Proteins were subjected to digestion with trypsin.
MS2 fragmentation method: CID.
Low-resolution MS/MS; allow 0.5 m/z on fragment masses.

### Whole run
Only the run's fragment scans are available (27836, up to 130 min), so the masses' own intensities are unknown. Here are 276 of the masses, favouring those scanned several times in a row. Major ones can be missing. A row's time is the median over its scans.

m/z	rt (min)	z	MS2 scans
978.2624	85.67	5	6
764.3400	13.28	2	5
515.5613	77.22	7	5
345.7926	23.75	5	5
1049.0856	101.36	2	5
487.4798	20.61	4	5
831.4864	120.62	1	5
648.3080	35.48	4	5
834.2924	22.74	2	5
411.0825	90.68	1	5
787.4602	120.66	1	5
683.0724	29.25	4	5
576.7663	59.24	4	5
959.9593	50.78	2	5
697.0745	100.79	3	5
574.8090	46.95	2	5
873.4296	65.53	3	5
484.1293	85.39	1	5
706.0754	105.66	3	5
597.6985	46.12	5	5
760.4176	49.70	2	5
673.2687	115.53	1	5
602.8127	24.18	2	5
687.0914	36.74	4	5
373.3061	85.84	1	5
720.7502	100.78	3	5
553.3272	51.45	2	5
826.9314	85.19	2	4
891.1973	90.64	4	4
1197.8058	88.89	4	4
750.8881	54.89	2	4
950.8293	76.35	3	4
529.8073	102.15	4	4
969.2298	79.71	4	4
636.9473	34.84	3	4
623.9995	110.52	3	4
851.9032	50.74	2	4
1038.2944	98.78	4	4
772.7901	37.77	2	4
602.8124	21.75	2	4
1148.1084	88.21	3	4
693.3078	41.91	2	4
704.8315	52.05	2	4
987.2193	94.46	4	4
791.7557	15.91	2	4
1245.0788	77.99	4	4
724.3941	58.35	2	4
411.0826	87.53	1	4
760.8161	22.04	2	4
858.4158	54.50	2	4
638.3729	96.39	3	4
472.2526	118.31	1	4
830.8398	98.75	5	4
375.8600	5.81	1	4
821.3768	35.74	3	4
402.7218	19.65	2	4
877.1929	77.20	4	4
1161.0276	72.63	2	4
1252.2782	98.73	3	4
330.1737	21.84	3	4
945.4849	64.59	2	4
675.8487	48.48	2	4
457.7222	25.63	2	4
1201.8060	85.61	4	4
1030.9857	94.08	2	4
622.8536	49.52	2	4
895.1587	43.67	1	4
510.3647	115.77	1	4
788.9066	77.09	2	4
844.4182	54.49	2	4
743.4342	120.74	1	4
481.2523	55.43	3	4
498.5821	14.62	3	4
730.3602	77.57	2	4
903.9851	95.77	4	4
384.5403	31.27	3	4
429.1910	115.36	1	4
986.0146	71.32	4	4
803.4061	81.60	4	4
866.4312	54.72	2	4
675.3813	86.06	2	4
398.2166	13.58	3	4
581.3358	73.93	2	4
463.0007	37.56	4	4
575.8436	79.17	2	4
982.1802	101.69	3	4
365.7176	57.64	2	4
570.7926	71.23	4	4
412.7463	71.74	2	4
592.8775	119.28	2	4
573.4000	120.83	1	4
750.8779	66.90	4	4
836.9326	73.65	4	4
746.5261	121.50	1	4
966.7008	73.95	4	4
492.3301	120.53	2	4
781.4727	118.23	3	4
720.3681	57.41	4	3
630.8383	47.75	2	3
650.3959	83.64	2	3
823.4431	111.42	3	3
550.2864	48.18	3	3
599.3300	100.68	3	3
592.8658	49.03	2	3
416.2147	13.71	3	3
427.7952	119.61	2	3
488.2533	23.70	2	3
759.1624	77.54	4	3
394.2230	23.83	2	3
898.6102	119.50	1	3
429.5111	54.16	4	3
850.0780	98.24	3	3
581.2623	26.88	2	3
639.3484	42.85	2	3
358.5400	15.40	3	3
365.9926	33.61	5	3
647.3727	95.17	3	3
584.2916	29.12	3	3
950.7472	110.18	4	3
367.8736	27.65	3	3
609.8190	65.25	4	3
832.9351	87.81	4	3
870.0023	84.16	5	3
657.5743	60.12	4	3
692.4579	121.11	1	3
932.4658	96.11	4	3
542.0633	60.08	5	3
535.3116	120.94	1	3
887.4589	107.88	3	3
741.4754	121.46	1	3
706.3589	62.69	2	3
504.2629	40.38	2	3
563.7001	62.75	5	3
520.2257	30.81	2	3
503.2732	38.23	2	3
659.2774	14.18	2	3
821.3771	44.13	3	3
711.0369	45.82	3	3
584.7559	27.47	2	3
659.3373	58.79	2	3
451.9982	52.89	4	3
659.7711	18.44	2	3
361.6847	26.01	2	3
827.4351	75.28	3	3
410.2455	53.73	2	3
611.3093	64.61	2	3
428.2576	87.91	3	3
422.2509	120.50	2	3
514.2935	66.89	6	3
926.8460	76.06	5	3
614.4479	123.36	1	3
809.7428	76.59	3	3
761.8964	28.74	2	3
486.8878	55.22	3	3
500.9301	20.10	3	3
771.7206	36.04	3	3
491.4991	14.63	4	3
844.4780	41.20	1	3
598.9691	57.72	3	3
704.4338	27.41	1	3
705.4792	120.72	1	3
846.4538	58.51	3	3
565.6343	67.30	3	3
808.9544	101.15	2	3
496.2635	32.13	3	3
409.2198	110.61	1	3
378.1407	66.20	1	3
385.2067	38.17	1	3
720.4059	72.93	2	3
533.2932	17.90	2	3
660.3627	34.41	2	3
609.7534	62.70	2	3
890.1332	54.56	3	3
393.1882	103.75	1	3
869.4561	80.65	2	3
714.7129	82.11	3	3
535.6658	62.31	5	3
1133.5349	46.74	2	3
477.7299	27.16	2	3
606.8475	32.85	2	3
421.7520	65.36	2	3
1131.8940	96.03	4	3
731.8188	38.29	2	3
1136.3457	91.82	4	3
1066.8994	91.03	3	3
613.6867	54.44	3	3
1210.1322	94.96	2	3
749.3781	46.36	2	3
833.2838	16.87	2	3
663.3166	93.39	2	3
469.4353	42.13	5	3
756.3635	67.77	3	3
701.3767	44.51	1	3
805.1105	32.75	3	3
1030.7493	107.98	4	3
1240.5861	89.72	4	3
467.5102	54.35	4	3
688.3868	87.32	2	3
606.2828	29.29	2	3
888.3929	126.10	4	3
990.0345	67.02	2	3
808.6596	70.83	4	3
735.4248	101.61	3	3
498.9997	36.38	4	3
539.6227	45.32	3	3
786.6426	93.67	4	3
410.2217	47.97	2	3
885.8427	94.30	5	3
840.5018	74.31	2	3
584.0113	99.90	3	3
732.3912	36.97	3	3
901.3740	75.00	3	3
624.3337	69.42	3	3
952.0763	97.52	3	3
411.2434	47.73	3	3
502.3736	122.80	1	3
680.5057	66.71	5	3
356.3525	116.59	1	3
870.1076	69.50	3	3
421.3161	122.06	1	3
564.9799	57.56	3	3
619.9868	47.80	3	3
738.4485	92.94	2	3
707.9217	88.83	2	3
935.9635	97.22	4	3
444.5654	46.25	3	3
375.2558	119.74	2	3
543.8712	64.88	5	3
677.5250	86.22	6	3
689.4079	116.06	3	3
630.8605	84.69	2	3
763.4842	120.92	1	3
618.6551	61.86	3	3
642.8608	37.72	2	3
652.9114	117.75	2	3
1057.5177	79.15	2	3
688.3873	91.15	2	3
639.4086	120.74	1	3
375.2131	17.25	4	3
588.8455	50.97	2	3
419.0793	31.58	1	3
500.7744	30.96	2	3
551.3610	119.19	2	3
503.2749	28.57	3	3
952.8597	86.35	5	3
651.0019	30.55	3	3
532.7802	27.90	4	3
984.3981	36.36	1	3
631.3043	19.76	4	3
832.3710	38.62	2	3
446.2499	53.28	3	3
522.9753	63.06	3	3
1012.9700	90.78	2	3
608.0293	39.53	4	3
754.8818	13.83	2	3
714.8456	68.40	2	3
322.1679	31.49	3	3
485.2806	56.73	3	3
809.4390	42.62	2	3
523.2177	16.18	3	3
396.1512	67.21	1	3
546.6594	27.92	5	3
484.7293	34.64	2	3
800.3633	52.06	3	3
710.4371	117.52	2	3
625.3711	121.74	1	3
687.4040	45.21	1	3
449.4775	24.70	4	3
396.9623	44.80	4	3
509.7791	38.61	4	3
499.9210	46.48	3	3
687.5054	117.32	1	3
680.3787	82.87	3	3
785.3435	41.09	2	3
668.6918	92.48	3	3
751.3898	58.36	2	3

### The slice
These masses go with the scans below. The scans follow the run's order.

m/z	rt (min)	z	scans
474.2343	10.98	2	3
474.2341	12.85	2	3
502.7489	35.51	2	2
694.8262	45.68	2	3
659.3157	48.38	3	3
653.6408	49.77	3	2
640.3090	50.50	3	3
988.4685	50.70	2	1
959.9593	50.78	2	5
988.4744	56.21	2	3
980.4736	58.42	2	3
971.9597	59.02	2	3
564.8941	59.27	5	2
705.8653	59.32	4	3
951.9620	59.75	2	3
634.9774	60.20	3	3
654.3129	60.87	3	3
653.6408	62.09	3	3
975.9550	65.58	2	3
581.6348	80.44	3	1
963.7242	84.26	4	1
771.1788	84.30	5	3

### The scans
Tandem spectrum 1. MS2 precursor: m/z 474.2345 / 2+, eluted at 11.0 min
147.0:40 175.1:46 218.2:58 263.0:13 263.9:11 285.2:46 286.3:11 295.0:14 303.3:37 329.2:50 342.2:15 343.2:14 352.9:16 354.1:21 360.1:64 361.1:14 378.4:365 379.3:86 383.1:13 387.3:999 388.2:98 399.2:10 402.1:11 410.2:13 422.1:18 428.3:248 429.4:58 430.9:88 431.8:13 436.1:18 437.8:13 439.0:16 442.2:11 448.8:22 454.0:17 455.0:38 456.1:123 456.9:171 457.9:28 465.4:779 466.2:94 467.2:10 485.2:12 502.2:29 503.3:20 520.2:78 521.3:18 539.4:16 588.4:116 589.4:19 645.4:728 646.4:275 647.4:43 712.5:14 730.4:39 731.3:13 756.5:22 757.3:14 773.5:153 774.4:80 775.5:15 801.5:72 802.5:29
Assignments: [(218.2, "y2+ +AK"), (428.3, "y4+ +PI"), (588.4, "y5+ +C(cam)"), (645.4, "y6+ +G"), (773.5, "y7+ +Q"), (387.3, "y7++"), (430.9, "y8++ +S"), (175.1, "b2+ +SS"), (303.3, "b3+ +Q"), (360.1, "b4+ +G"), (520.2, "b5+ +C(cam)"), (730.4, "b7+ +PI"), (801.5, "b8+ +A"), (756.5, "y7-NH3+"), (285.2, "b3-H2O+"), (502.2, "b5-H2O+"), (465.4, "parent-H2O++"), (361.1, "b4+ isotope"), (429.4, "y4+ isotope"), (521.3, "b5+ isotope"), (589.4, "y5+ isotope"), (646.4, "y6+ isotope"), (731.3, "b7+ isotope"), (757.3, "y7-NH3+ isotope"), (774.4, "y7+ isotope"), (802.5, "b8+ isotope")]
Call: SSQGC(cam)PIAK
Confidence: 0.99
Next best: none in contention

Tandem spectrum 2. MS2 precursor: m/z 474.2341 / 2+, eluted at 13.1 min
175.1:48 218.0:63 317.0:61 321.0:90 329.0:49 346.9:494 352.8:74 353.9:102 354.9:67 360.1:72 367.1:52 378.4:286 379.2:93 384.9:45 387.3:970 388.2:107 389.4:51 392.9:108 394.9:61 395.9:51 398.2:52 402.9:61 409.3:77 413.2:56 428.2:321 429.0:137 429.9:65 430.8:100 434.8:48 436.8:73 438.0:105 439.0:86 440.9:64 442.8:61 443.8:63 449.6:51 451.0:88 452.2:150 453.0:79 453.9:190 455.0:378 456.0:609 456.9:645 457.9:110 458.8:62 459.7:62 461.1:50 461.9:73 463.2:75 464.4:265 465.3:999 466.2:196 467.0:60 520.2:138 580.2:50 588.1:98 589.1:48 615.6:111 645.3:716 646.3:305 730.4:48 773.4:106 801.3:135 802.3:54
The same precursor as scan 1, but 2 min later. Recurring here: that scan's b7+, b8+, y2+, y4+, y6+, y7+, y7++ and y8++.
Assignments: [(218.0, "y2+ +AK"), (428.2, "y4+ +PI"), (645.3, "y6+ +GC(cam)"), (773.4, "y7+ +Q"), (387.3, "y7++"), (430.8, "y8++ +S"), (175.1, "b2+ +SS"), (360.1, "b4+ +QG"), (520.2, "b5+ +C(cam)"), (730.4, "b7+ +PI"), (801.3, "b8+ +A"), (465.3, "parent-H2O++"), (646.3, "y6+ isotope"), (802.3, "b8+ isotope")]
Call: SSQGC(cam)PIAK
Confidence: 0.99
Next best: none in contention

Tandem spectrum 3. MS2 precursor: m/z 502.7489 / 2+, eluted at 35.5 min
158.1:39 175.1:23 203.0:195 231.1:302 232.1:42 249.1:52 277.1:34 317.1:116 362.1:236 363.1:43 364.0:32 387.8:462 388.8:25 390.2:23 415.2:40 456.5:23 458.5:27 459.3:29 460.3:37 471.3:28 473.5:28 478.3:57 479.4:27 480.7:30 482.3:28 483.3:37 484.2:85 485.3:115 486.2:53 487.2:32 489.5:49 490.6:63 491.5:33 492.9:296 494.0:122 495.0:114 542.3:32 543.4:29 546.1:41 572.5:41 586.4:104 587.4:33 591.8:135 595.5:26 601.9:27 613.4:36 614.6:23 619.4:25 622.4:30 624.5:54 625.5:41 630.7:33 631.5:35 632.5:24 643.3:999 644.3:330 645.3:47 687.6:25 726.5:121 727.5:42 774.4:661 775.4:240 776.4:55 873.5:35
Assignments: [(643.3, "y6+"), (774.4, "y7+ +M"), (387.8, "y7++"), (873.5, "y8+ +V"), (231.1, "b2+ +MV"), (362.1, "b3+ +M"), (459.3, "b4+ +P"), (471.3, "y4-H2O+"), (203.0, "a2+"), (363.1, "b3+ isotope"), (644.3, "y6+ isotope"), (775.4, "y7+ isotope")]
Call: MVMPGDNIK
Confidence: 0.99
Next best: none in contention

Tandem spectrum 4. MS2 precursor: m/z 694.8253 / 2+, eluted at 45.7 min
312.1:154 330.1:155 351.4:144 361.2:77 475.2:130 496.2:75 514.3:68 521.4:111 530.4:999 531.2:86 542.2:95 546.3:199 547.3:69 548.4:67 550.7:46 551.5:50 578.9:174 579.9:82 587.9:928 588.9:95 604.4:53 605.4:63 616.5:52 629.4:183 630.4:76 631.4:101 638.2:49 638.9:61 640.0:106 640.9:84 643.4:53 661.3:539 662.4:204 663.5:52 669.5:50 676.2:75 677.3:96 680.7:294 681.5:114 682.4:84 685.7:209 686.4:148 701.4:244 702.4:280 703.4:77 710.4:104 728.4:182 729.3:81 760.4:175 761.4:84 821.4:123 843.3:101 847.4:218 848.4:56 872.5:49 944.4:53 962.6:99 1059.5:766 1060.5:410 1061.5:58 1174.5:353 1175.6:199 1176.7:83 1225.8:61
Assignments: [(361.2, "y2+ +WR"), (475.2, "y3+ +N"), (546.3, "y4+ +A"), (661.3, "y5+ +D"), (760.4, "y6+ +V"), (847.4, "y7+ +S"), (962.6, "y8+ +D"), (1059.5, "y9+ +P"), (530.4, "y9++"), (1174.5, "y10+ +D"), (587.9, "y10++"), (330.1, "b3+ +LTD"), (542.2, "b5+ +PD"), (728.4, "b7+ +SV"), (843.3, "b8+ +D"), (643.4, "y5-H2O+"), (944.4, "y8-H2O+"), (521.4, "y9-H2O++"), (578.9, "y10-H2O++"), (312.1, "b3-H2O+"), (710.4, "b7-H2O+"), (514.3, "a5+"), (629.4, "b6+ or y11-H2O++"), (685.7, "parent-H2O++"), (547.3, "y4+ isotope"), (662.4, "y5+ isotope"), (729.3, "b7+ isotope"), (761.4, "y6+ isotope"), (848.4, "y7+ isotope"), (1060.5, "y9+ isotope"), (1175.6, "y10+ isotope")]
Call: LTDPDSVDANWR
Confidence: 0.99
Next best: none in contention

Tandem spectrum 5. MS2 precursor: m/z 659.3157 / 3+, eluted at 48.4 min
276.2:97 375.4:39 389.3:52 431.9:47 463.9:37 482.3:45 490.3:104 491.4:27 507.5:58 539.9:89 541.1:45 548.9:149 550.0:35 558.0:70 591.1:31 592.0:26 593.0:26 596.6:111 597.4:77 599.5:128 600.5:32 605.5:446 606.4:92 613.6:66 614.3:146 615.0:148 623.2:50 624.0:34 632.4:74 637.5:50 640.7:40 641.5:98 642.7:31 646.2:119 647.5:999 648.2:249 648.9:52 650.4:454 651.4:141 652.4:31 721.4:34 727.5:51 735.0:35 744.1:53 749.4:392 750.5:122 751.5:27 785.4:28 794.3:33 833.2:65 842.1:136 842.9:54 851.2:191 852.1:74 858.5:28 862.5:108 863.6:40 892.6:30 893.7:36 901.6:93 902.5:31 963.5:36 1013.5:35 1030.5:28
Assignments: [(276.2, "y2+ +TR"), (389.3, "y3+ +L"), (490.3, "y4+ +T"), (650.4, "y5+ +C(cam)"), (749.4, "y6+ +V"), (862.5, "y7+ +L"), (963.5, "y8+ +T"), (482.3, "y8++"), (463.9, "b8++"), (1013.5, "b9+ +S"), (614.3, "b11++ +TL"), (851.2, "b15++"), (901.6, "b16++ +T"), (632.4, "y5-H2O+"), (548.9, "b10-H2O++"), (605.5, "b11-H2O++"), (842.1, "b15-H2O++"), (491.4, "y4+ isotope"), (651.4, "y5+ isotope"), (750.5, "y6+ isotope"), (863.6, "y7+ isotope")]
Call: DLHNM(ox)QNGSTLVC(cam)TLTR
Confidence: 0.98
Next best: none in contention

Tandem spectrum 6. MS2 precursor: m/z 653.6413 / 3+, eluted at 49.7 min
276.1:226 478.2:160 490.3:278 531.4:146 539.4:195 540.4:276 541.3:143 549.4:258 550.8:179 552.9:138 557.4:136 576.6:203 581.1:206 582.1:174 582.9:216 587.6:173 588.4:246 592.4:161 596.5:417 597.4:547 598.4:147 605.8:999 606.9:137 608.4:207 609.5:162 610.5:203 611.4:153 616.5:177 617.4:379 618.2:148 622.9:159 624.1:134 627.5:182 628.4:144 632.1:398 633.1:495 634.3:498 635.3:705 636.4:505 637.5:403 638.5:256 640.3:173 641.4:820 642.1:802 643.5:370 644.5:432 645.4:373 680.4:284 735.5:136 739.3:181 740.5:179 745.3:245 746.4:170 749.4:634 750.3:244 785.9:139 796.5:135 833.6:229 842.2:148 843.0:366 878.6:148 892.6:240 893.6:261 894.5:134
Assignments: [(276.1, "y2+ +TR"), (490.3, "y4+ +TL"), (749.4, "y6+ +VC(cam)"), (549.4, "b10++"), (605.8, "b11++ +L"), (735.5, "b13++ +VC(cam)"), (785.9, "b14++ +T"), (750.3, "y6+ isotope")]
Call: DLHNM(ox)Q(-nh3)NGSTLVC(cam)TLTR
Confidence: 0.30
Next best: DLHN(-nh3)M(ox)QNGSTLVC(cam)TLTR, 0.15; DLHNM(ox)QN(-nh3)GSTLVC(cam)TLTR, 0.10
Same sequence; the site is what is uncertain.

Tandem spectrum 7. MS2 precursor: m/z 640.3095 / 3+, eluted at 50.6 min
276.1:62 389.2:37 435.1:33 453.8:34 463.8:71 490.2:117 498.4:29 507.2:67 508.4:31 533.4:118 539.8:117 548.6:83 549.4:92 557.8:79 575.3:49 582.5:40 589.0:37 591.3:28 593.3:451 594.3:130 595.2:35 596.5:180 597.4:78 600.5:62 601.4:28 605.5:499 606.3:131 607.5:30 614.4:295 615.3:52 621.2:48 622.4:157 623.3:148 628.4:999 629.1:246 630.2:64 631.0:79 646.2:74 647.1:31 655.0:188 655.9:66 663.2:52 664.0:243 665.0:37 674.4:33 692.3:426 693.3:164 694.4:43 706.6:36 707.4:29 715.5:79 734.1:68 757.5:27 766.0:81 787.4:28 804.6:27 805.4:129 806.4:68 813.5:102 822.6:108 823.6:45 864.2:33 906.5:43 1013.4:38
Against scan 5, the neutral mass is about 57.02 Da lighter. Recurring here: that scan's b8++, b9+, b11++, y2+, y3+ and y4+. Moved by the same mass, divided by the ion's charge: scan 5's b15++ to 822.6, y5+ to 593.3, y6+ to 692.3, y7+ to 805.4, y8+ to 906.5.
Assignments: [(276.1, "y2+ +TR"), (389.2, "y3+ +L"), (490.2, "y4+ +T"), (593.3, "y5+ +C"), (692.3, "y6+ +V"), (805.4, "y7+ +L"), (906.5, "y8+ +T"), (453.8, "y8++"), (463.8, "b8++"), (1013.4, "b9+ +S"), (507.2, "b9++"), (557.8, "b10++ +T"), (614.4, "b11++ +L"), (664.0, "b12++ +V"), (715.5, "b13++ +C"), (766.0, "b14++ +T"), (822.6, "b15++ +L"), (575.3, "y5-H2O+"), (674.4, "y6-H2O+"), (787.4, "y7-H2O+"), (605.5, "b11-H2O++"), (655.0, "b12-H2O++"), (813.5, "b15-H2O++"), (594.3, "y5+ isotope"), (693.3, "y6+ isotope"), (806.4, "y7+ isotope")]
Call: DLHNM(ox)QNGSTLVCTLTR
Confidence: 0.98
Next best: none in contention

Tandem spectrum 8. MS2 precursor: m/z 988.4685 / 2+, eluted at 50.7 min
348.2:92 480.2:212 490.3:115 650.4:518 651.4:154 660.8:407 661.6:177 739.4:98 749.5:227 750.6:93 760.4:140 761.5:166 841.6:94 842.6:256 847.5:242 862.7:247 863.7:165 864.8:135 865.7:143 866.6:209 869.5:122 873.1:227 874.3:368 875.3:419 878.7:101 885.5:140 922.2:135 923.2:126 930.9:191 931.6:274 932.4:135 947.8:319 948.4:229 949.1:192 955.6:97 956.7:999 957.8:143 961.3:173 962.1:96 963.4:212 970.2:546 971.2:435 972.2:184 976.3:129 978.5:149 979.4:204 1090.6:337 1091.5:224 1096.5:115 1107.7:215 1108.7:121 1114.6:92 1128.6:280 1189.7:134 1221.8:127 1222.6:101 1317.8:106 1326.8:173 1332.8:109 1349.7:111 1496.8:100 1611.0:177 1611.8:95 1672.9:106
Same neutral mass as scan 5, in a different charge state, but 2 min later. The peaks in common include scan 5's y4+, y5+, y6+, y7+ and y8+.
Assignments: [(490.3, "y4+"), (650.4, "y5+ +C(cam)"), (749.5, "y6+ +V"), (862.7, "y7+ +L"), (963.4, "y8+ +T"), (1107.7, "y10+ +GS"), (1221.8, "y11+ +N"), (1349.7, "y12+ +Q"), (1496.8, "y13+ +M(ox)"), (1611.0, "y14+ +N"), (874.3, "y15++ +H"), (480.2, "b4+"), (869.5, "b7+ +M(ox)QN"), (1114.6, "b10+ +GST"), (1326.8, "b12+ +LV"), (1090.6, "y10-NH3+"), (1332.8, "y12-NH3+"), (348.2, "b3-H2O+"), (1096.5, "b10-H2O+"), (979.4, "parent-H2O++"), (651.4, "y5+ isotope"), (750.6, "y6+ isotope"), (863.7, "y7+ isotope"), (1091.5, "y10-NH3+ isotope"), (1108.7, "y10+ isotope"), (1222.6, "y11+ isotope")]
Call: DLHNM(ox)QNGSTLVC(cam)TLTR
Confidence: 0.99
Next best: none in contention

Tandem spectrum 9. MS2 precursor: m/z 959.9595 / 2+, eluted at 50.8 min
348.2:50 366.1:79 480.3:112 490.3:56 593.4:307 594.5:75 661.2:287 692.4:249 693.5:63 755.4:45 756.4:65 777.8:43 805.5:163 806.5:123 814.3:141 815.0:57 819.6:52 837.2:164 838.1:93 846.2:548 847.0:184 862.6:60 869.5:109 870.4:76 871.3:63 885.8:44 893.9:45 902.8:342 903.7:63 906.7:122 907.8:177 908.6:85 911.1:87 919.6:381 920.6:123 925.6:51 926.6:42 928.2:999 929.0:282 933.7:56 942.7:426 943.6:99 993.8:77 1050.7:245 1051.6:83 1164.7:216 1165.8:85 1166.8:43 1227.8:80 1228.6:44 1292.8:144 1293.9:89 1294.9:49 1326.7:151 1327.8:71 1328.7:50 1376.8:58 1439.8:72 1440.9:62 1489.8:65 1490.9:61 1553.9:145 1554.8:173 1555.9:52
The same neutral mass as scan 7, in a different charge state and at about the same time. Recurring here: that scan's y4+, y5+, y6+, y7+ and y8+.
Assignments: [(490.3, "y4+"), (593.4, "y5+ +C"), (692.4, "y6+ +V"), (805.5, "y7+ +L"), (906.7, "y8+ +T"), (1050.7, "y10+ +GS"), (1164.7, "y11+ +N"), (1292.8, "y12+ +Q"), (1439.8, "y13+ +M(ox)"), (1553.9, "y14+ +N"), (846.2, "y15++ +H"), (902.8, "y16++ +L"), (366.1, "b3+ +DLH"), (480.3, "b4+ +N"), (755.4, "b6+ +M(ox)Q"), (869.5, "b7+ +N"), (1227.8, "b11+"), (1326.7, "b12+ +V"), (837.2, "y15-H2O++"), (348.2, "b3-H2O+"), (594.5, "y5+ isotope"), (693.5, "y6+ isotope"), (870.4, "b7+ isotope"), (1051.6, "y10+ isotope"), (1165.8, "y11+ isotope"), (1228.6, "b11+ isotope"), (1293.9, "y12+ isotope"), (1327.8, "b12+ isotope"), (1440.9, "y13+ isotope"), (1554.8, "y14+ isotope")]
Call: DLHNM(ox)QNGSTLVCTLTR
Confidence: 0.99
Next best: none in contention

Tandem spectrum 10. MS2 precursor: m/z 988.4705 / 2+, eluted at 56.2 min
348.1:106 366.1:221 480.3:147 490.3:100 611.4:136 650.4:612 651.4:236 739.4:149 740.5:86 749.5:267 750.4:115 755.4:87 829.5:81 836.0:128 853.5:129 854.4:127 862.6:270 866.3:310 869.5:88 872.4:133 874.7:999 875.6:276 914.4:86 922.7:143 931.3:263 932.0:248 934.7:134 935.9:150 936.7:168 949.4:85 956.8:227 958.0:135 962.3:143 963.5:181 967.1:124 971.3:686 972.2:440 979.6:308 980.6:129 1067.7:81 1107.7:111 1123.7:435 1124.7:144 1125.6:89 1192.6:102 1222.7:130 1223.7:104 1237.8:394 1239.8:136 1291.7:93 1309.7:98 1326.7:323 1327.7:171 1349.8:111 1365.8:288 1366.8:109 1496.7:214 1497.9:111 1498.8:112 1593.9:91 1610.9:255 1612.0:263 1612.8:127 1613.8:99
The same neutral mass as scan 5, at another charge, but 8 min later. The peaks in common include that scan's y4+, y5+, y6+, y7+ and y8+.
Assignments: [(490.3, "y4+"), (650.4, "y5+ +C(cam)"), (749.5, "y6+ +V"), (862.6, "y7+ +L"), (963.5, "y8+ +T"), (1107.7, "y10+ +GS"), (611.4, "y11++ +N"), (1349.8, "y12+ +Q"), (1496.7, "y13+ +M(ox)"), (1610.9, "y14+ +N"), (874.7, "y15++ +H"), (931.3, "y16++ +L"), (366.1, "b3+ +DLH"), (480.3, "b4+ +N"), (755.4, "b6+ +M(ox)Q"), (869.5, "b7+ +N"), (1326.7, "b12+"), (1309.7, "b12-NH3+"), (979.6, "parent-H2O++"), (651.4, "y5+ isotope"), (750.4, "y6+ isotope"), (1327.7, "b12+ isotope"), (1497.9, "y13+ isotope"), (1612.0, "y14+ isotope")]
Call: DLHNM(ox)QNGSTLVC(cam)TLTR
Confidence: 0.99
Next best: none in contention

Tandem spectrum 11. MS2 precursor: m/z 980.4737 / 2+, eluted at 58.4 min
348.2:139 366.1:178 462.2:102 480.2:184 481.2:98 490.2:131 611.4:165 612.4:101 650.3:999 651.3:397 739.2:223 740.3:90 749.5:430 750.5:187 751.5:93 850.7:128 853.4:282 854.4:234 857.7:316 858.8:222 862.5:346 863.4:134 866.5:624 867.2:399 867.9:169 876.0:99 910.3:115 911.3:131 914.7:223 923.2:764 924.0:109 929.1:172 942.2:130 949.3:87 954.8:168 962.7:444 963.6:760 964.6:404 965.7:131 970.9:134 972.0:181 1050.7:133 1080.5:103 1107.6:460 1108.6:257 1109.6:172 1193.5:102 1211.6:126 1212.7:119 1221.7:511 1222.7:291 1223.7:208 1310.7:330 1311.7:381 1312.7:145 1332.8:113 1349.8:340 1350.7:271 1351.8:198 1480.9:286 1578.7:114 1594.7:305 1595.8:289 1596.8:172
Relative to scan 8, this peptide measures about 15.99 Da lighter. Shared peaks include scan 8's y4+, y5+, y6+, y7+, y8+, y10+, y11+ and y12+. Moved by the same mass, divided by the ion's charge: that scan's b7+ to 853.4, b12+ to 1310.7, y13+ to 1480.9, y14+ to 1594.7, y15++ to 866.5.
Assignments: [(490.2, "y4+"), (650.3, "y5+ +C(cam)"), (749.5, "y6+ +V"), (862.5, "y7+ +L"), (963.6, "y8+ +T"), (1050.7, "y9+ +S"), (1107.6, "y10+ +G"), (1221.7, "y11+ +N"), (1349.8, "y12+ +Q"), (1480.9, "y13+ +M"), (1594.7, "y14+ +N"), (866.5, "y15++ +H"), (923.2, "y16++ +L"), (366.1, "b3+ +DLH"), (480.2, "b4+ +N"), (611.4, "b5+ +M"), (739.2, "b6+ +Q"), (853.4, "b7+ +N"), (910.3, "b8+ +G"), (1211.6, "b11+ +STL"), (1310.7, "b12+ +V"), (1332.8, "y12-NH3+"), (348.2, "b3-H2O+"), (462.2, "b4-H2O+"), (1080.5, "b10-H2O+"), (1193.5, "b11-H2O+"), (651.3, "y5+ isotope"), (740.3, "b6+ isotope"), (750.5, "y6+ isotope"), (863.4, "y7+ isotope"), (964.6, "y8+ isotope"), (1108.6, "y10+ isotope"), (1212.7, "b11+ isotope"), (1222.7, "y11+ isotope"), (1350.7, "y12+ isotope"), (1595.8, "y14+ isotope")]
Call: DLHNMQNGSTLVC(cam)TLTR
Confidence: 0.99
Next best: none in contention

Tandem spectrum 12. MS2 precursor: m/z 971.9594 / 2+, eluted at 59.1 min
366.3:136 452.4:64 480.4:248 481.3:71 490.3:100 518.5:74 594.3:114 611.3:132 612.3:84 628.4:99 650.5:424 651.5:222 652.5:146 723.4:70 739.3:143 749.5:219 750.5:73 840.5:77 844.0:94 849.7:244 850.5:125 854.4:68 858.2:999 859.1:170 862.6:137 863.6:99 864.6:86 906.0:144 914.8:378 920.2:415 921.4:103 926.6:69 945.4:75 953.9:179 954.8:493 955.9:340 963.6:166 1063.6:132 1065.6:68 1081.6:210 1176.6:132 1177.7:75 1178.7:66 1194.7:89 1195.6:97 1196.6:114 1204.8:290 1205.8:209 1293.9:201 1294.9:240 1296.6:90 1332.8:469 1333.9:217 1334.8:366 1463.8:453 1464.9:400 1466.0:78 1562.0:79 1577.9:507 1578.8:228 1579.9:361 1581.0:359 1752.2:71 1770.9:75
Compared with scan 11, this peptide measures about 17.03 Da lighter. Recurring here: scan 11's b3+, b4+, b5+, b6+, y4+, y5+, y6+ and y7+. Moved by the same mass: scan 11's b11+ to 1194.7, y11+ to 1204.8, y12+ to 1332.8, y13+ to 1463.8, y14+ to 1577.9.
Assignments: [(490.3, "y4+"), (650.5, "y5+ +C(cam)"), (749.5, "y6+ +V"), (862.6, "y7+ +L"), (1204.8, "y11+"), (1332.8, "y12+ +Q"), (1463.8, "y13+ +M"), (1577.9, "y14+ +N"), (858.2, "y15++ +H"), (914.8, "y16++ +L"), (366.3, "b3+ +DLH"), (480.4, "b4+ +N"), (611.3, "b5+ +M"), (739.3, "b6+ +Q"), (1081.6, "b10+"), (1194.7, "b11+ +L"), (594.3, "b5-NH3+"), (1063.6, "b10-H2O+"), (1176.6, "b11-H2O+"), (452.4, "a4+"), (481.3, "b4+ isotope"), (651.5, "y5+ isotope"), (750.5, "y6+ isotope"), (1205.8, "y11+ isotope"), (1333.9, "y12+ isotope"), (1464.9, "y13+ isotope"), (1578.8, "y14+ isotope")]
Call: DLHNMQN(-nh3)GSTLVC(cam)TLTR
Confidence: 0.70
Next best: none in contention

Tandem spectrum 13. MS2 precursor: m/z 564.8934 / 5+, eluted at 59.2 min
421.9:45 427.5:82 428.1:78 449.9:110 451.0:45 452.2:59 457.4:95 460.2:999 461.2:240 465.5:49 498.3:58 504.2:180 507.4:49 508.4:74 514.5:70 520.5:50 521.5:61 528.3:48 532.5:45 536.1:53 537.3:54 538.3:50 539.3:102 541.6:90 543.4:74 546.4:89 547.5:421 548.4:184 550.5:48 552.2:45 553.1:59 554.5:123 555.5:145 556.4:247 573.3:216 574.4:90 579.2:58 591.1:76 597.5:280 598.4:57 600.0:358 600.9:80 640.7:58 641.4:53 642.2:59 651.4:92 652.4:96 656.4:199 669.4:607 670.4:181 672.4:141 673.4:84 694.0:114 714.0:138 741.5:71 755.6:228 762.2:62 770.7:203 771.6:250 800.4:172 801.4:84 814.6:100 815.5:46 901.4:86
Assignments: [(579.2, "y5+"), (600.0, "y10++"), (714.0, "y12++ +DL"), (770.7, "y13++ +N"), (814.6, "y14++ +S"), (597.5, "b11++"), (755.6, "b14++ +SND")]
Call: GNKK(ac)KPGMPNVSNDLSQKLYATMEK
Confidence: 0.35
Next best: GNK(ac)KKPGMPNVSNDLSQKLYATMEK, 0.30; GNKKK(ac)PGMPNVSNDLSQKLYATMEK, 0.25
Same sequence; the site is what is uncertain.

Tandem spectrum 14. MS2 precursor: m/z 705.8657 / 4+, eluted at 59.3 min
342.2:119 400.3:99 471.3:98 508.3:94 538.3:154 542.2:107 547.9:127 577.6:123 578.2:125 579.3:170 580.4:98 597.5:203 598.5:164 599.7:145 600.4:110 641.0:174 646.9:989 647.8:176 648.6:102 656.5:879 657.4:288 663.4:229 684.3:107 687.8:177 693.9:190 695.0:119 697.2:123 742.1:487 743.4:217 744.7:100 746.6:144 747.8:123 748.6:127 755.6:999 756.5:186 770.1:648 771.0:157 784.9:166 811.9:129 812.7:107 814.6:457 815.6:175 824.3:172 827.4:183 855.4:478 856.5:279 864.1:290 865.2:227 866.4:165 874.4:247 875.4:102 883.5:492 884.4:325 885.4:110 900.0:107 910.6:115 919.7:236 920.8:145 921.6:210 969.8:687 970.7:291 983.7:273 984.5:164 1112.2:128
Assignments: [(508.3, "y4+"), (579.3, "y5+ +A"), (742.1, "y6+ +Y"), (855.4, "y7+ +L"), (814.6, "y14++"), (864.1, "y15++ +V"), (969.8, "y17++ +PN"), (646.9, "y17+++"), (1112.2, "y20++ +PGM"), (342.2, "b3+ +GNK(ac)"), (883.5, "b8+"), (547.9, "b10++ +PN"), (597.5, "b11++ +V"), (641.0, "b12++ +S"), (755.6, "b14++ +ND"), (811.9, "b15++ +L"), (919.7, "b17++ +SQ"), (656.5, "y11++ or b18+++"), (983.7, "b18++ or y8+"), (856.5, "y7+ isotope"), (884.4, "b8+ isotope")]
Call: GNK(ac)KKPGMPNVSNDLSQKLYATMEK
Confidence: 0.50
Next best: GNKK(ac)KPGMPNVSNDLSQKLYATMEK, 0.15; GNKKK(ac)PGMPNVSNDLSQKLYATMEK, 0.15; (ac)-GNKKKPGMPNVSNDLSQKLYATMEK, 0.15
Same sequence; the site is what is uncertain.

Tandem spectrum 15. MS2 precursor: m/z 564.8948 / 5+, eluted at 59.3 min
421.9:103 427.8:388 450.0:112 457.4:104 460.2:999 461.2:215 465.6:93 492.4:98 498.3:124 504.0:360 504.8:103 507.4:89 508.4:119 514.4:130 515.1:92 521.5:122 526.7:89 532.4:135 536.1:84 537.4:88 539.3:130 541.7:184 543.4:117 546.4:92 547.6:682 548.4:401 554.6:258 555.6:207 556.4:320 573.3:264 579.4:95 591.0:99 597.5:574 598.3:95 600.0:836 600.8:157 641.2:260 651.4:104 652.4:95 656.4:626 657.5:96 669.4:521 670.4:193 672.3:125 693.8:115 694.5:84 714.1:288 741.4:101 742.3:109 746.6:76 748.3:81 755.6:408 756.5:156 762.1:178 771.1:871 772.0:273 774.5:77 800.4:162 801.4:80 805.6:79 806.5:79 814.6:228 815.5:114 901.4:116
Assignments: [(508.4, "y4+"), (579.4, "y5+ +A"), (742.3, "y6+ +Y"), (556.4, "y9++ +QKL"), (600.0, "y10++ +S"), (714.1, "y12++ +DL"), (771.1, "y13++ +N"), (814.6, "y14++ +S"), (597.5, "b11++"), (427.8, "b12+++ +S"), (755.6, "b14++ +ND"), (504.0, "b14+++"), (746.6, "b14-H2O++"), (656.4, "y11++ or b18+++")]
Call: GNKK(ac)KPGMPNVSNDLSQKLYATMEK
Confidence: 0.35
Next best: GNK(ac)KKPGMPNVSNDLSQKLYATMEK, 0.30; GNKKK(ac)PGMPNVSNDLSQKLYATMEK, 0.25; (ac)-GNKKKPGMPNVSNDLSQKLYATMEK, 0.05
Same sequence; the site is what is uncertain.

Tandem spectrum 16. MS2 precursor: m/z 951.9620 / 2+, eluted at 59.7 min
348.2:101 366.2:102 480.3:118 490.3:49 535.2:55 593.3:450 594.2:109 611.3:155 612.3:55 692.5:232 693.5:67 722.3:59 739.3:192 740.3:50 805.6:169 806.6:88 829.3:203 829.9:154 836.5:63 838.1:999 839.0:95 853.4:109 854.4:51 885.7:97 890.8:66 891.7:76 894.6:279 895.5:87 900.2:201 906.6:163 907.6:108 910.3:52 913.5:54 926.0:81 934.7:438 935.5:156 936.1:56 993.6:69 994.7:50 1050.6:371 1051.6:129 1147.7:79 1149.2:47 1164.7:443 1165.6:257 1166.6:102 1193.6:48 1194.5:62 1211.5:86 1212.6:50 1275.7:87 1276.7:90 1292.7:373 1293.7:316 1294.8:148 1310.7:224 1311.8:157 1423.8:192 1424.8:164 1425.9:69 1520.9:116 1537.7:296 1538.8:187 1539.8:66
Relative to scan 11, this peptide measures about 57.02 Da lighter. The peaks in common include scan 11's b4+, b5+, b6+, b7+, b8+, b11+, b12+ and y4+. Shifted by that mass: scan 11's y6+ to 692.5, y7+ to 805.6, y8+ to 906.6, y9+ to 993.6, y10+ to 1050.6.
Assignments: [(490.3, "y4+"), (692.5, "y6+ +VC"), (805.6, "y7+ +L"), (906.6, "y8+ +T"), (993.6, "y9+ +S"), (1050.6, "y10+ +G"), (1164.7, "y11+ +N"), (1292.7, "y12+ +Q"), (1423.8, "y13+ +M"), (1537.7, "y14+ +N"), (838.1, "y15++ +H"), (894.6, "y16++ +L"), (366.2, "b3+ +DLH"), (480.3, "b4+ +N"), (611.3, "b5+ +M"), (739.3, "b6+ +Q"), (853.4, "b7+ +N"), (910.3, "b8+ +G"), (1211.5, "b11+ +STL"), (1310.7, "b12+ +V"), (1147.7, "y11-NH3+"), (1275.7, "y12-NH3+"), (885.7, "y16-H2O++"), (348.2, "b3-H2O+"), (722.3, "b6-NH3+"), (836.5, "b7-NH3+"), (1193.6, "b11-H2O+"), (1194.5, "b11-NH3+"), (593.3, "y5+ or b5-H2O+"), (612.3, "b5+ isotope"), (693.5, "y6+ isotope"), (740.3, "b6+ isotope"), (806.6, "y7+ isotope"), (854.4, "b7+ isotope"), (907.6, "y8+ isotope"), (994.7, "y9+ isotope"), (1051.6, "y10+ isotope"), (1165.6, "y11+ isotope"), (1212.6, "b11+ isotope"), (1293.7, "y12+ isotope"), (1311.8, "b12+ isotope"), (1424.8, "y13+ isotope"), (1538.8, "y14+ isotope")]
Call: DLHNMQNGSTLVCTLTR
Confidence: 0.99
Next best: none in contention

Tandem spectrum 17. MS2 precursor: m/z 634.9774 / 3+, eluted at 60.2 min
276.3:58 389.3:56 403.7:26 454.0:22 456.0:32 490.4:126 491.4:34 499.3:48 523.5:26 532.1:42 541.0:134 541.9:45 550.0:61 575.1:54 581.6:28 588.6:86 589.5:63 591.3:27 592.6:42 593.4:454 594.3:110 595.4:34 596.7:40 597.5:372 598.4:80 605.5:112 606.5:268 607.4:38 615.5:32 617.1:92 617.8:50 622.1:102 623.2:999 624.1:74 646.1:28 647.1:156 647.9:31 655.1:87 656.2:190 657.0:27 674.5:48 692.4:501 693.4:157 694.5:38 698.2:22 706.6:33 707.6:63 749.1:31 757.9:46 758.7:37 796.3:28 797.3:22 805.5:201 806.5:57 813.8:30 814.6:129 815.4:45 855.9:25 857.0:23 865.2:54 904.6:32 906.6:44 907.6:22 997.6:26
The same neutral mass as scan 16, in a different charge state. The peaks in common include that scan's y4+, y6+, y7+ and y8+.
Assignments: [(276.3, "y2+ +TR"), (389.3, "y3+ +L"), (490.4, "y4+ +T"), (593.4, "y5+ +C"), (692.4, "y6+ +V"), (805.5, "y7+ +L"), (906.6, "y8+ +T"), (454.0, "y8++"), (997.6, "b9+"), (499.3, "b9++"), (606.5, "b11++ +TL"), (656.2, "b12++ +V"), (757.9, "b14++ +CT"), (814.6, "b15++ +L"), (865.2, "b16++ +T"), (674.5, "y6-H2O+"), (541.0, "b10-H2O++"), (597.5, "b11-H2O++"), (647.1, "y12++ or b12-H2O++"), (491.4, "y4+ isotope"), (594.3, "y5+ isotope"), (693.4, "y6+ isotope"), (806.5, "y7+ isotope"), (907.6, "y8+ isotope")]
Call: DLHNMQNGSTLVCTLTR
Confidence: 0.99
Next best: none in contention

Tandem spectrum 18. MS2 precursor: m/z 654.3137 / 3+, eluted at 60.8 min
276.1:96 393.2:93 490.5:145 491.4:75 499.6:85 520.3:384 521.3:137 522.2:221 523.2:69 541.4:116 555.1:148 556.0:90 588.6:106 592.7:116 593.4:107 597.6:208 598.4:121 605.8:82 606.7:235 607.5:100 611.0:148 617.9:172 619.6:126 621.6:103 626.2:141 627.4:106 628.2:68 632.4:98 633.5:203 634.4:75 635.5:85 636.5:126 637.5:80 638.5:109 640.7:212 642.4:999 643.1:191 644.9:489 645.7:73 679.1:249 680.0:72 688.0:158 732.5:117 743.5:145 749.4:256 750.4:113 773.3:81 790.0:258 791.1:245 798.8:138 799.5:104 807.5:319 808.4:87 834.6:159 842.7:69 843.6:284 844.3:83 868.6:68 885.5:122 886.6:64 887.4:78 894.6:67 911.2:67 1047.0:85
Assignments: [(276.1, "y2+ +TR"), (749.4, "y6+"), (798.8, "y14++"), (911.2, "b8+"), (499.6, "b9++ +S"), (606.7, "b11++ +TL"), (843.6, "b15++"), (732.5, "y6-NH3+ or y13-H2O++"), (750.4, "y6+ isotope")]
Call: DLHNMQN(deam)GSTLVC(cam)TLTR
Confidence: 0.35
Next best: DLHNMQ(deam)NGSTLVC(cam)TLTR, 0.05
Same sequence; the site is what is uncertain.

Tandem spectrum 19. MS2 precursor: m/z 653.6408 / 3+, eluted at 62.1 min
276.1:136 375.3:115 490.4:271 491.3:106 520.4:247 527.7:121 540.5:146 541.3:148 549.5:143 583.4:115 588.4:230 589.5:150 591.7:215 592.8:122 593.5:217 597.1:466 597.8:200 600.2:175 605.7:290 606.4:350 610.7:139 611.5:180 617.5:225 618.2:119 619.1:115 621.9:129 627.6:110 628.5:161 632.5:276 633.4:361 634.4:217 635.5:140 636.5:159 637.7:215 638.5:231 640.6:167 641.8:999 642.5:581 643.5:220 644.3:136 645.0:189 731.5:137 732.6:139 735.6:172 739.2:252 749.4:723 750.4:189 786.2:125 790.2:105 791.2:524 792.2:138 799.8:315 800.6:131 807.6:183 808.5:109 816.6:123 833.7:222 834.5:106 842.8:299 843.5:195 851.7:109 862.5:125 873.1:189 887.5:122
Assignments: [(276.1, "y2+ +TR"), (749.4, "y6+"), (862.5, "y7+ +L"), (611.5, "y11++"), (549.5, "b10++"), (605.7, "b11++ +L"), (735.6, "b13++ +VC(cam)"), (750.4, "y6+ isotope")]
Call: DLHNM(ox)Q(-nh3)NGSTLVC(cam)TLTR
Confidence: 0.15
Next best: DLHNM(ox)QN(-nh3)GSTLVC(cam)TLTR, 0.10; DLHN(-nh3)M(ox)QNGSTLVC(cam)TLTR, 0.10
Same sequence; the site is what is uncertain.

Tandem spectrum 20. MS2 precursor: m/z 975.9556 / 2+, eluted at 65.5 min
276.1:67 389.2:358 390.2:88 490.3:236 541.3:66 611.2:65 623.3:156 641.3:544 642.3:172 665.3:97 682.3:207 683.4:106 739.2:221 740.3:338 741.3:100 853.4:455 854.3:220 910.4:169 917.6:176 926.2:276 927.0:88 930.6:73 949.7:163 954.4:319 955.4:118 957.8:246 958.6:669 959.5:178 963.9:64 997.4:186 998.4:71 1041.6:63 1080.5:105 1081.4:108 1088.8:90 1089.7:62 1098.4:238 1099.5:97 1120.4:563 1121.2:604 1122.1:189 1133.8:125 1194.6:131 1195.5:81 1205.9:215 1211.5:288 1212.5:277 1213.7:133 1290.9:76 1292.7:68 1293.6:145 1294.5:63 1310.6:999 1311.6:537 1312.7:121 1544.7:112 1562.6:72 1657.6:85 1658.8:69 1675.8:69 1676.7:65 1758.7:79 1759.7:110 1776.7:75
Against scan 11, the neutral mass is about 9.04 Da lighter. Shared peaks include that scan's b5+, b6+, b8+, b11+, b12+ and y4+. Moved by the same mass: scan 11's y5+ to 641.3, y6+ to 740.3, y8+ to 954.4, y9+ to 1041.6.
Assignments: [(276.1, "y2+ +TR"), (389.2, "y3+ +L"), (490.3, "y4+ +T"), (641.3, "y5+ +C(triox)"), (740.3, "y6+ +V"), (954.4, "y8+ +TL"), (1041.6, "y9+ +S"), (611.2, "b5+"), (739.2, "b6+ +Q"), (910.4, "b8+ +NG"), (997.4, "b9+ +S"), (1211.5, "b11+ +TL"), (1310.6, "b12+ +V"), (1562.6, "b14+ +C(triox)T"), (1675.8, "b15+ +L"), (1776.7, "b16+ +T"), (623.3, "y5-H2O+"), (1080.5, "y10-H2O+"), (1292.7, "b12-H2O+"), (1293.6, "b12-NH3+"), (1544.7, "b14-H2O+"), (1657.6, "b15-H2O+"), (1758.7, "b16-H2O+"), (1759.7, "b16-NH3+"), (853.4, "y7+ or b7+"), (1081.4, "b10-NH3+ or y10-NH3+"), (1098.4, "b10+ or y10+"), (390.2, "y3+ isotope"), (642.3, "y5+ isotope"), (741.3, "y6+ isotope"), (955.4, "y8+ isotope"), (998.4, "b9+ isotope"), (1294.5, "b12-NH3+ isotope"), (1311.6, "b12+ isotope"), (1676.7, "b15+ isotope")]
Call: DLHNMQNGSTLVC(triox)TLTR
Confidence: 0.90
Next best: none in contention

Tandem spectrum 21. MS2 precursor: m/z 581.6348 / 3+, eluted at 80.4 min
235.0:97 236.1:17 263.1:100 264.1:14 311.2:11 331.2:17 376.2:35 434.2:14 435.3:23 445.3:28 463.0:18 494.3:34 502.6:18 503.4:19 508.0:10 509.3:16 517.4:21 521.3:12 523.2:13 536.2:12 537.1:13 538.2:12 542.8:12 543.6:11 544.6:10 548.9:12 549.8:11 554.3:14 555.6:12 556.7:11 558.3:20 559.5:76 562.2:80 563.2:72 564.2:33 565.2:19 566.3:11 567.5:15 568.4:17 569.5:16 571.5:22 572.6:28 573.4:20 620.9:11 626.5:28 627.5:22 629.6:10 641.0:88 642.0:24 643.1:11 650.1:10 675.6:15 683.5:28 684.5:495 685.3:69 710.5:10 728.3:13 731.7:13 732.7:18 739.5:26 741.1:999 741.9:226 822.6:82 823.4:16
Assignments: [(559.5, "y9++"), (641.0, "y10++ +Y"), (684.5, "y11++ +S"), (741.1, "y12++ +I"), (822.6, "y13++ +Y"), (263.1, "b2+ +VY"), (376.2, "b3+ +I"), (626.5, "b5+ +SY"), (739.5, "b6+ +L"), (235.0, "a2+"), (435.3, "a4+")]
Call: VYISYLDSVHFFRP
Confidence: 0.99
Next best: none in contention

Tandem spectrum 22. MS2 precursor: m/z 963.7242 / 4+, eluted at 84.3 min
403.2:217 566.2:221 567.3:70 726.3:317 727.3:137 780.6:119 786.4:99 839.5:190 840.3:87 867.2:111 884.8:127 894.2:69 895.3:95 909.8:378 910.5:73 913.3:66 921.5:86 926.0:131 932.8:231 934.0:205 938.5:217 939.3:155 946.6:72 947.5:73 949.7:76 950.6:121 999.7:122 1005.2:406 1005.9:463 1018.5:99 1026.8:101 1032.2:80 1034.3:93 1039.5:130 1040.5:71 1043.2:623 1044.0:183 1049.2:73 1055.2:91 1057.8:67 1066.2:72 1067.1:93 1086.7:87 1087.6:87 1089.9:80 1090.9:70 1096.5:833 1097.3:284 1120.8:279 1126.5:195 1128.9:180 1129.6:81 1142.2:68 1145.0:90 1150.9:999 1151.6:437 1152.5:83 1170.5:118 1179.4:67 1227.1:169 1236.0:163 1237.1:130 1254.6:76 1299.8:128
Assignments: [(403.2, "y3+ +PMR"), (566.2, "y4+ +Y"), (726.3, "y5+ +C(cam)"), (839.5, "y6+ +L"), (1126.5, "y9+ +SAE"), (1026.8, "b18++"), (1055.2, "b19++ +G"), (1128.9, "b20++ +F"), (1299.8, "b23++ +TLQ"), (909.8, "b24+++ +Q"), (1005.2, "b27+++ +SAE"), (1043.2, "b28+++ +L"), (1096.5, "b29+++ +C(cam)"), (938.5, "y24+++ or b25+++"), (1039.5, "b9+ or y8+"), (1150.9, "y19++ or b30+++"), (567.3, "y4+ isotope"), (727.3, "y5+ isotope"), (840.3, "y6+ isotope")]
Call: GLIYNEVHLHAPHAEQLEGFTLQQSAELC(cam)YPMR
Confidence: 0.99
Next best: none in contention

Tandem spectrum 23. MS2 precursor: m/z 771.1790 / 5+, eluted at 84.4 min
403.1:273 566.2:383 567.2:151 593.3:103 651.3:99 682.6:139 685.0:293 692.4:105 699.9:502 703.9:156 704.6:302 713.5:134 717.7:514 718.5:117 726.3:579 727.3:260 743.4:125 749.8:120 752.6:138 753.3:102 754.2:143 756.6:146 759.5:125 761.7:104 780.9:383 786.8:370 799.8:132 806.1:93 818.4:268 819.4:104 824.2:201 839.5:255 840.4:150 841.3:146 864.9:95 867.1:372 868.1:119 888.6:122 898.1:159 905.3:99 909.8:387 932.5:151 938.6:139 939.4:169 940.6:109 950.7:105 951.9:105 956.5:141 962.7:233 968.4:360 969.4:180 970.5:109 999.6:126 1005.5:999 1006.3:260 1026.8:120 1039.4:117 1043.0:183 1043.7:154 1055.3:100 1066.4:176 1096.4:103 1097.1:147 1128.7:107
Same neutral mass as scan 22, in a different charge state and at about the same time. The peaks in common include scan 22's b20++, b24+++, b27+++, y3+, y4+, y5+ and y6+.
Assignments: [(403.1, "y3+ +PMR"), (566.2, "y4+ +Y"), (726.3, "y5+ +C(cam)"), (839.5, "y6+ +L"), (968.4, "y7+ +E"), (1039.4, "y8+ +A"), (1128.7, "b20++"), (786.8, "b21+++ +T"), (867.1, "b23+++ +LQ"), (909.8, "b24+++ +Q"), (1005.5, "b27+++ +SAE"), (567.2, "y4+ isotope"), (727.3, "y5+ isotope"), (840.4, "y6+ isotope"), (969.4, "y7+ isotope")]
Call: GLIYNEVHLHAPHAEQLEGFTLQQSAELC(cam)YPMR
Confidence: 0.99
Next best: none in contention

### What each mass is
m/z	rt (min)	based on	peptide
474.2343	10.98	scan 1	SSQGC(cam)PIAK
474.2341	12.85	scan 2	SSQGC(cam)PIAK
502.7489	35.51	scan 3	MVMPGDNIK
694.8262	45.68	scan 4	LTDPDSVDANWR
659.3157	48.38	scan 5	DLHNM(ox)QNGSTLVC(cam)TLTR
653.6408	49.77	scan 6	DLHNM(ox)Q(-nh3)NGSTLVC(cam)TLTR (only a guess)
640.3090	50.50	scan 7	DLHNM(ox)QNGSTLVCTLTR
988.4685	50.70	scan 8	DLHNM(ox)QNGSTLVC(cam)TLTR
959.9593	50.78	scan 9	DLHNM(ox)QNGSTLVCTLTR
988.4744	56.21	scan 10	DLHNM(ox)QNGSTLVC(cam)TLTR
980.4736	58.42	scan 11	DLHNMQNGSTLVC(cam)TLTR
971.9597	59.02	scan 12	DLHNMQN(-nh3)GSTLVC(cam)TLTR (uncertain)
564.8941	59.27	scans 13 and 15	GNKK(ac)KPGMPNVSNDLSQKLYATMEK (site uncertain)
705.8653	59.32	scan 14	GNK(ac)KKPGMPNVSNDLSQKLYATMEK (site uncertain)
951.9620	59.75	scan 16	DLHNMQNGSTLVCTLTR
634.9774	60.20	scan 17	DLHNMQNGSTLVCTLTR
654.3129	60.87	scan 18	DLHNMQN(deam)GSTLVC(cam)TLTR (only a guess)
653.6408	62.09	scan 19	DLHNM(ox)Q(-nh3)NGSTLVC(cam)TLTR (only a guess)
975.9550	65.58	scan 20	DLHNMQNGSTLVC(triox)TLTR
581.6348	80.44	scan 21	VYISYLDSVHFFRP
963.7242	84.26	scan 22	GLIYNEVHLHAPHAEQLEGFTLQQSAELC(cam)YPMR
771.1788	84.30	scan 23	GLIYNEVHLHAPHAEQLEGFTLQQSAELC(cam)YPMR